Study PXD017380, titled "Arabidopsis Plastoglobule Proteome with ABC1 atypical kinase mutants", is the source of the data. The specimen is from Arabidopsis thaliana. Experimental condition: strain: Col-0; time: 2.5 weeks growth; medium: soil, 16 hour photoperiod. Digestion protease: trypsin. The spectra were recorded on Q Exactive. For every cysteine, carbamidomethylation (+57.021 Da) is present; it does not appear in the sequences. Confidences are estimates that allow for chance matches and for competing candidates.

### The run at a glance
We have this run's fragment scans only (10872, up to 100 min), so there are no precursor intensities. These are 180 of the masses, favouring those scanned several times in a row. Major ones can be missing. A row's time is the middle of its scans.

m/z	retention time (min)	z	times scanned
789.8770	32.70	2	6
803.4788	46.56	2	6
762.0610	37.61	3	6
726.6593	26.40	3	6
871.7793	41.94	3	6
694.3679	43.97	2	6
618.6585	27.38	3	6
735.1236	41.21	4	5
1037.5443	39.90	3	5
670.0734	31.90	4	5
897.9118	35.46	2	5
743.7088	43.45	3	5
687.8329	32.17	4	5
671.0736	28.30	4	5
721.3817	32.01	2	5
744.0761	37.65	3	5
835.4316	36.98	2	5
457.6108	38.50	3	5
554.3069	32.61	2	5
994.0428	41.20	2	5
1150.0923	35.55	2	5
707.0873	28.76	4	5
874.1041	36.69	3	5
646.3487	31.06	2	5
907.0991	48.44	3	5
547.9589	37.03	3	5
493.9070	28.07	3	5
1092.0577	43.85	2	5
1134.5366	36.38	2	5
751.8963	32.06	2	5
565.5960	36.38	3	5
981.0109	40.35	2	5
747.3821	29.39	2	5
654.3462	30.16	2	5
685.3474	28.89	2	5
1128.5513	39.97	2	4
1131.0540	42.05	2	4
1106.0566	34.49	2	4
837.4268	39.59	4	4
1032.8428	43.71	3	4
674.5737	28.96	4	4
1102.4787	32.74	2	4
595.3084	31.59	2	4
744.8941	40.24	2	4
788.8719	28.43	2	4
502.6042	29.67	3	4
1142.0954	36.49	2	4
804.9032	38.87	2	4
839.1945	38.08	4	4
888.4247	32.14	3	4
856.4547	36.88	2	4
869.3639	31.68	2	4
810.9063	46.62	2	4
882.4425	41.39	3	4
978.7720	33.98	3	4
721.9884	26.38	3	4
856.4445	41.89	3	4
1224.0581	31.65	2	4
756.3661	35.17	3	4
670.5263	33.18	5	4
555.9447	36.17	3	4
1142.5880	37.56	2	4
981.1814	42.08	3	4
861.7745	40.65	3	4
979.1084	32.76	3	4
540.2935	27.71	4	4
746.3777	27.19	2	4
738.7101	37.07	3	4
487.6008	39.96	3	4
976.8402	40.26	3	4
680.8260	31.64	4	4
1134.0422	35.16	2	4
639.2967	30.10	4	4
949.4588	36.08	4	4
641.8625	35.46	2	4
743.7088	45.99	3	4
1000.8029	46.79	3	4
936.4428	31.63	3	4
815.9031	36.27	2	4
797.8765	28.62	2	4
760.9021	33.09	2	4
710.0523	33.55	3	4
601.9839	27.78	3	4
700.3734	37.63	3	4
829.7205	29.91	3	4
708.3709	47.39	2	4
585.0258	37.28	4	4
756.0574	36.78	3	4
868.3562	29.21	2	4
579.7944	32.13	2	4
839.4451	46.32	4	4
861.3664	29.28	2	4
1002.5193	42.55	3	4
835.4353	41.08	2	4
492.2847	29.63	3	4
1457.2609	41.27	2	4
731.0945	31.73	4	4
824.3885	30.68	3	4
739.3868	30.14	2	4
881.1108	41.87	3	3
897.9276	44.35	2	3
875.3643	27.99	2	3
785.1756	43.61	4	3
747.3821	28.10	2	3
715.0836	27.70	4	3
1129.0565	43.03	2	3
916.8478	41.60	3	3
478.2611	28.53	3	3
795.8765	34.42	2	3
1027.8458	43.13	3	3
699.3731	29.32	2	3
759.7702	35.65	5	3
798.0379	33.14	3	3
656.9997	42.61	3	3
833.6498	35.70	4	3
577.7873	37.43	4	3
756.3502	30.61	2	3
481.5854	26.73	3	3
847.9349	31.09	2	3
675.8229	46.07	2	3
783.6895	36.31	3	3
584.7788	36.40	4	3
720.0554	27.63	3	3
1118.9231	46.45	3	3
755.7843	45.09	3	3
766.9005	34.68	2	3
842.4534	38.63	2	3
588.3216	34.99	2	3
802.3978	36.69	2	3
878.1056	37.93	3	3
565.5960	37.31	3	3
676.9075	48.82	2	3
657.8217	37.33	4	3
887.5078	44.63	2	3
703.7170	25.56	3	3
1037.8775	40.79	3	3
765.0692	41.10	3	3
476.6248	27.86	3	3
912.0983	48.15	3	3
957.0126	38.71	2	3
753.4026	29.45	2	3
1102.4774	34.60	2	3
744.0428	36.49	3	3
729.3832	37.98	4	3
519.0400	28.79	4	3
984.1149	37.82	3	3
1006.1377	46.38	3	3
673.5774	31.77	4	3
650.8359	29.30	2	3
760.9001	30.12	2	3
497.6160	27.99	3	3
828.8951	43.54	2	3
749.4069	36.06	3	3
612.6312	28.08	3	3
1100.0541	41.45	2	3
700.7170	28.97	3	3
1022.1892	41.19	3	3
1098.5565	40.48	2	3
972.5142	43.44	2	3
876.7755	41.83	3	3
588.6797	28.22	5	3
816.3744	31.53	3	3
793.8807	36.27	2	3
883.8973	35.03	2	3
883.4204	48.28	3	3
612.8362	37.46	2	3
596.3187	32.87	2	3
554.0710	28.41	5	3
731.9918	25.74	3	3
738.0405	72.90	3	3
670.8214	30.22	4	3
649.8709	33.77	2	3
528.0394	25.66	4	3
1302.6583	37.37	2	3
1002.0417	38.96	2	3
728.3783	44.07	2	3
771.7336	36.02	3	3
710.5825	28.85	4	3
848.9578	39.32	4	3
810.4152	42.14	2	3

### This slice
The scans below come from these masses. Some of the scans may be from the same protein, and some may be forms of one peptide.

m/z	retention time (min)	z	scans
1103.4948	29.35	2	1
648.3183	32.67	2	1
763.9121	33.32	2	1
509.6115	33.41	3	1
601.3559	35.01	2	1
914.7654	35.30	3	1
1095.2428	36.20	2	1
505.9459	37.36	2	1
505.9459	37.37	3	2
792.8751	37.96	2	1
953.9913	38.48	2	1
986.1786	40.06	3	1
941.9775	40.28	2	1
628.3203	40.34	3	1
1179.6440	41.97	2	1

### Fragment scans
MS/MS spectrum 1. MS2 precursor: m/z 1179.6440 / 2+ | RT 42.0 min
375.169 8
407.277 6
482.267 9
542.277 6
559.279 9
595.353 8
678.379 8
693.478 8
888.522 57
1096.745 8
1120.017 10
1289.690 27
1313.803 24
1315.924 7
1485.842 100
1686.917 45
Candidate sequences: {"ALINM[+15.9949]ISNPVNSTVPIAAEIFK": 0.60}
Peaks accounted for: 375.169 = INM[+15.9949] internal | 678.379 = y6 | 888.522 = y8 | 1289.690 = y12 | 1485.842 = y14 | 1686.917 = y16

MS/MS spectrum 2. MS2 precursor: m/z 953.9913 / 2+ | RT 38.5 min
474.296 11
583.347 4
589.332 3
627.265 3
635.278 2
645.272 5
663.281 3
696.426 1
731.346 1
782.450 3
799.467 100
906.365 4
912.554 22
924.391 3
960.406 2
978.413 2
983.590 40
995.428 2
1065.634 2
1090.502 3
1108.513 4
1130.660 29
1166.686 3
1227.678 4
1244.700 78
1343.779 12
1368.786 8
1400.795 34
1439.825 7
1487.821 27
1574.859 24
Candidate sequences: {"GSGMSSGVNFAIPIDTVVR": 0.99}
Peaks accounted for: 589.332 = y5 | 645.272 = b8-H2O | 663.281 = b8 | 782.450 = y7-NH3 | 799.467 = y7 | 912.554 = y8 | 924.391 = b10 | 983.590 = y9 | 995.428 = b11 | 1090.502 = b12-H2O | 1108.513 = b12 | 1130.660 = y10 | 1227.678 = y11-NH3 | 1244.700 = y11 | 1343.779 = y12 | 1400.795 = y13 | 1487.821 = y14 | 1574.859 = y15
Likely interfering peptide: GLLGQATTTLQQLPEPIK, 2+, precursor 954.55. Ions: 583.347 = y5 | 696.426 = y6 | 1065.634 = y9 | 1166.686 = y10 | 1368.786 = y12

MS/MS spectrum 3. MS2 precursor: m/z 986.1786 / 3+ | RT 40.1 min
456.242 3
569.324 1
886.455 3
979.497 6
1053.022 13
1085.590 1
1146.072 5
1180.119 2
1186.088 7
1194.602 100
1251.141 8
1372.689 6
Candidate sequences: {"LVDQLPSVFGEVGQGVSEFRPSPLENR": 0.90}
Peaks accounted for: 456.242 = b4 | 569.324 = b5 | 886.455 = y16++ | 979.497 = y18++ | 1053.022 = y19++ | 1146.072 = y21++ | 1186.088 = y22-NH3++ | 1194.602 = y22++ | 1251.141 = y23++ | 1372.689 = y25++

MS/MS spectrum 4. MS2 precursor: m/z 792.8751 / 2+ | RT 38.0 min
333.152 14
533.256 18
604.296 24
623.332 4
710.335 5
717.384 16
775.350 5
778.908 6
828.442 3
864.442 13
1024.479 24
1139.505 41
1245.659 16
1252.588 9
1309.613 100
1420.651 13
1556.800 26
Candidate sequences: {"FQGLDCFLAGDDVK": 0.99}
Peaks accounted for: 333.152 = b3 | 533.256 = y5 | 604.296 = y6 | 710.335 = y13-H2O++ | 717.384 = y7 | 864.442 = y8 | 1024.479 = y9 | 1139.505 = y10 | 1252.588 = y11 | 1309.613 = y12 | 1420.651 = y13-NH3

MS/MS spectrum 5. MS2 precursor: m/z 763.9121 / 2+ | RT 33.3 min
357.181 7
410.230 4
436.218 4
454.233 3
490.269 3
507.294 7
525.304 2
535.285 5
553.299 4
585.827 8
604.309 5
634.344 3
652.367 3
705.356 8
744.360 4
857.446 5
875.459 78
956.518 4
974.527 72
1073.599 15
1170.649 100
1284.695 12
Candidate sequences: {"ELNPVVLGTSNDLR": 0.99}
Peaks accounted for: 357.181 = b3 | 436.218 = b4-H2O | 454.233 = b4 | 525.304 = a5 | 535.285 = b5-H2O | 553.299 = b5 | 585.827 = y11++ | 604.309 = y5 | 652.367 = b6 | 705.356 = y6 | 744.360 = y7-H2O | 857.446 = y8-H2O | 875.459 = y8 | 956.518 = y9-H2O | 974.527 = y9 | 1073.599 = y10 | 1170.649 = y11 | 1284.695 = y12

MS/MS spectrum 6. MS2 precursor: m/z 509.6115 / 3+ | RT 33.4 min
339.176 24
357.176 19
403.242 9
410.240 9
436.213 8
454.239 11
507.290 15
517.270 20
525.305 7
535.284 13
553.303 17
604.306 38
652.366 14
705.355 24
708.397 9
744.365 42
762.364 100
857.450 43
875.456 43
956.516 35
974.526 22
Same neutral mass as scan 5, at another charge and at about the same time. The peaks in common include that scan's b3, b5, b6, y5, y6, y8 and y9.
Candidate sequences: {"ELNPVVLGTSNDLR": 0.99}
Peaks accounted for: 357.176 = b3 | 410.240 = NPVV internal | 436.213 = b4-H2O | 517.270 = y4 | 525.305 = a5 | 535.284 = b5-H2O | 553.303 = b5 | 604.306 = y5 | 652.366 = b6 | 705.355 = y6 | 744.365 = y7-H2O | 762.364 = y7 | 857.450 = y8-H2O | 875.456 = y8 | 956.516 = y9-H2O | 974.526 = y9

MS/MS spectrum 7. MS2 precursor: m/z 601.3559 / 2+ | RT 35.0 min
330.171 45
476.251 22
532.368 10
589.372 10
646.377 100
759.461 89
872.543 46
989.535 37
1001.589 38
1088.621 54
Candidate sequences: {"LSELLGIEVTK": 0.99}
Peaks accounted for: 646.377 = y6 | 759.461 = y7 | 872.543 = y8 | 1001.589 = y9 | 1088.621 = y10

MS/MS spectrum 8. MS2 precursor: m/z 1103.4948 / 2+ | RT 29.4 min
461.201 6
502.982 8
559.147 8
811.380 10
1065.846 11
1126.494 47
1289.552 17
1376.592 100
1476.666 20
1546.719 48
Candidate sequences: {"AAQSSSQAVSYGSGNSDTDVFK": 0.60}
Peaks accounted for: 811.380 = y7 | 1126.494 = y11 | 1289.552 = y12 | 1376.592 = y13

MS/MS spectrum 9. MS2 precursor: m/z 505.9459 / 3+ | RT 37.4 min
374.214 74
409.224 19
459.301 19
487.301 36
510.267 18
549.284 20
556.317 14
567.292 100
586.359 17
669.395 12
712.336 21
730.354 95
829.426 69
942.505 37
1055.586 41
Candidate sequences: {"TVPYLIVYGTAYR": 0.99}
Peaks accounted for: 409.224 = y3 | 510.267 = y4 | 549.284 = y5-H2O | 556.317 = b5-H2O | 567.292 = y5 | 586.359 = PYLIV internal | 669.395 = b6-H2O | 712.336 = y6-H2O | 730.354 = y6 | 829.426 = y7 | 942.505 = y8 | 1055.586 = y9

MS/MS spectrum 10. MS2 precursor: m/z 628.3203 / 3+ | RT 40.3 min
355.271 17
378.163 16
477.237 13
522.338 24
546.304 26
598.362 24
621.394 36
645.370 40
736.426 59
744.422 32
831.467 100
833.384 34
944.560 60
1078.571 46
Candidate sequences: {"GAFAESEIDNLDVYVLK": 0.90}
Peaks accounted for: 378.163 = DVY internal | 477.237 = DVYV internal | 522.338 = y4 | 621.394 = y5 | 736.426 = y6 | 1078.571 = y9

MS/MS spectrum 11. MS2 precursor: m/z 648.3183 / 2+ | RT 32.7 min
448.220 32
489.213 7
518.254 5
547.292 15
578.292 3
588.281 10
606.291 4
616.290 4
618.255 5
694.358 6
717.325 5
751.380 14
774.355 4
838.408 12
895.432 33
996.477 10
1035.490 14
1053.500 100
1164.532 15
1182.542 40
Candidate sequences: {"IEGTGSGFVWDK": 0.99}
Peaks accounted for: 448.220 = y3 | 518.254 = y10-H2O++ | 547.292 = y4 | 694.358 = y5 | 751.380 = y6 | 838.408 = y7 | 895.432 = y8 | 996.477 = y9 | 1035.490 = y10-H2O | 1053.500 = y10 | 1164.532 = y11-H2O | 1182.542 = y11

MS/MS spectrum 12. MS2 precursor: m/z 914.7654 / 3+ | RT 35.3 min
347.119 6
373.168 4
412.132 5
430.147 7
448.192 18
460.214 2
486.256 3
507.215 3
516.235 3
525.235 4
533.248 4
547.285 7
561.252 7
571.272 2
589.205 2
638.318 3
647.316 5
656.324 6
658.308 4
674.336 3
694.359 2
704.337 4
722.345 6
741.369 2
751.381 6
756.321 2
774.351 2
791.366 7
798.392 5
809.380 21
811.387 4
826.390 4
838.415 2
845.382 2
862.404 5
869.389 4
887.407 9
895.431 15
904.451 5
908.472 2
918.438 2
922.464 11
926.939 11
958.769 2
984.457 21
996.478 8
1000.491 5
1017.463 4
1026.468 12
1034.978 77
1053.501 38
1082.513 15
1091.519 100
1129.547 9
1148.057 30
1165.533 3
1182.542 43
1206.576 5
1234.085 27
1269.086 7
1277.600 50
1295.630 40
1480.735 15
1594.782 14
Relative to scan 11, this peptide measures about 1446.65 Da heavier. Recurring here: that scan's y4, y5, y6, y7, y8, y9, y10 and y11.
Candidate sequences: {"TSSGDILTDEENGKIEGTGSGFVWDK": 0.99}
Peaks accounted for: 347.119 = SSGD internal | 547.285 = y4 | 561.252 = b6 | 656.324 = b7-H2O | 674.336 = b7 | 694.359 = y5 | 751.381 = y6 | 838.415 = y7 | 895.431 = y8 | 926.939 = y17++ | 984.457 = y18++ | 996.478 = y9 | 1026.468 = y19-NH3++ | 1034.978 = y19++ | 1053.501 = y10 | 1082.513 = y20-H2O++ | 1091.519 = y20++ | 1182.542 = y11 | 1234.085 = y23++ | 1269.086 = y24-NH3++ | 1277.600 = y24++ | 1295.630 = y12 | 1480.735 = y14 | 1594.782 = y15

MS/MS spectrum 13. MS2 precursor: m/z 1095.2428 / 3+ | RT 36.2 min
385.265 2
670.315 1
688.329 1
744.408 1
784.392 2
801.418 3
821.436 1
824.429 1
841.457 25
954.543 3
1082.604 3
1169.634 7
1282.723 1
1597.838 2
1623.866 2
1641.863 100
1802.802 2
Candidate sequences: none found

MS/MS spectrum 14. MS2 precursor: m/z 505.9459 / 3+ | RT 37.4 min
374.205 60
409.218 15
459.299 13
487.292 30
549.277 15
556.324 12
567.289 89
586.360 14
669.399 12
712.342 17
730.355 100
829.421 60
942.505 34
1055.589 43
The same precursor as scan 9 and at about the same time. The peaks in common include that scan's y3, y5, y6, y7, y8 and y9.
Candidate sequences: {"TVPYLIVYGTAYR": 0.99}
Peaks accounted for: 374.205 = PYL internal | 409.218 = y3 | 487.292 = PYLI internal | 549.277 = y5-H2O | 567.289 = y5 | 586.360 = PYLIV internal | 669.399 = b6-H2O | 712.342 = y6-H2O | 730.355 = y6 | 829.421 = y7 | 942.505 = y8 | 1055.589 = y9

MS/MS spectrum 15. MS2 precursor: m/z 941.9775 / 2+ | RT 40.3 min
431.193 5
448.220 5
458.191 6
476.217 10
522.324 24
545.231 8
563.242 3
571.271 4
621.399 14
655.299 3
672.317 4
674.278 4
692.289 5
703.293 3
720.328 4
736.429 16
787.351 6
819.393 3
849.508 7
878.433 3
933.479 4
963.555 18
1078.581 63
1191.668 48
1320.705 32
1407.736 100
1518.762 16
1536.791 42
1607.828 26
Same neutral mass as scan 10, at another charge and at about the same time. The peaks in common include that scan's y5, y6 and y9.
Candidate sequences: {"GAFAESEIDNLDVYVLK": 0.99}
Peaks accounted for: 448.220 = a5 | 458.191 = DNLD internal | 476.217 = b5 | 522.324 = y4 | 545.231 = b6-H2O | 563.242 = b6 | 621.399 = y5 | 674.278 = b7-H2O | 692.289 = b7 | 736.429 = y6 | 787.351 = b8-H2O | 849.508 = y7 | 933.479 = precursor-NH3++ | 963.555 = y8 | 1078.581 = y9 | 1191.668 = y10 | 1320.705 = y11 | 1407.736 = y12 | 1518.762 = y13-H2O | 1536.791 = y13 | 1607.828 = y14

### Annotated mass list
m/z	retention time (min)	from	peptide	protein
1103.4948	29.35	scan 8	AAQSSSQAVSYGSGNSDTDVFK (uncertain)	HOZ, if the peptide is right
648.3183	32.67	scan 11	IEGTGSGFVWDK	DEGP5
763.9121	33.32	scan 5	ELNPVVLGTSNDLR	DEGP5
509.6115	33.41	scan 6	ELNPVVLGTSNDLR	DEGP5
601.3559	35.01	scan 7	LSELLGIEVTK	PGK1
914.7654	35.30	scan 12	TSSGDILTDEENGKIEGTGSGFVWDK	DEGP5
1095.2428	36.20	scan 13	no label	-
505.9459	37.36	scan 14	TVPYLIVYGTAYR	DEGP5
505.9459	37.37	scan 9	TVPYLIVYGTAYR	DEGP5
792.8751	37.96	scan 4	FQGLDCFLAGDDVK	At4g39970
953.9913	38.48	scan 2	GSGMSSGVNFAIPIDTVVR	DEGP5
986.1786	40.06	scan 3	LVDQLPSVFGEVGQGVSEFRPSPLENR	Initiation factor 4F subunit (DUF1350) (Q9M236)
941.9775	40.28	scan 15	GAFAESEIDNLDVYVLK	PAB
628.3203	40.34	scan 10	GAFAESEIDNLDVYVLK	PAB
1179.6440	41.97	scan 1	ALINM[+15.9949]ISNPVNSTVPIAAEIFK (uncertain)	At1g53240, if the peptide is right

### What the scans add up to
- Scans 2, 5, 6, 9, 11, 12 and 14: 5 peptides of Protease Do-like 5, chloroplastic (DEGP5, Q9SEL7). These scans cover residues 113-138, 200-213 and 289-320 of its 323 residues.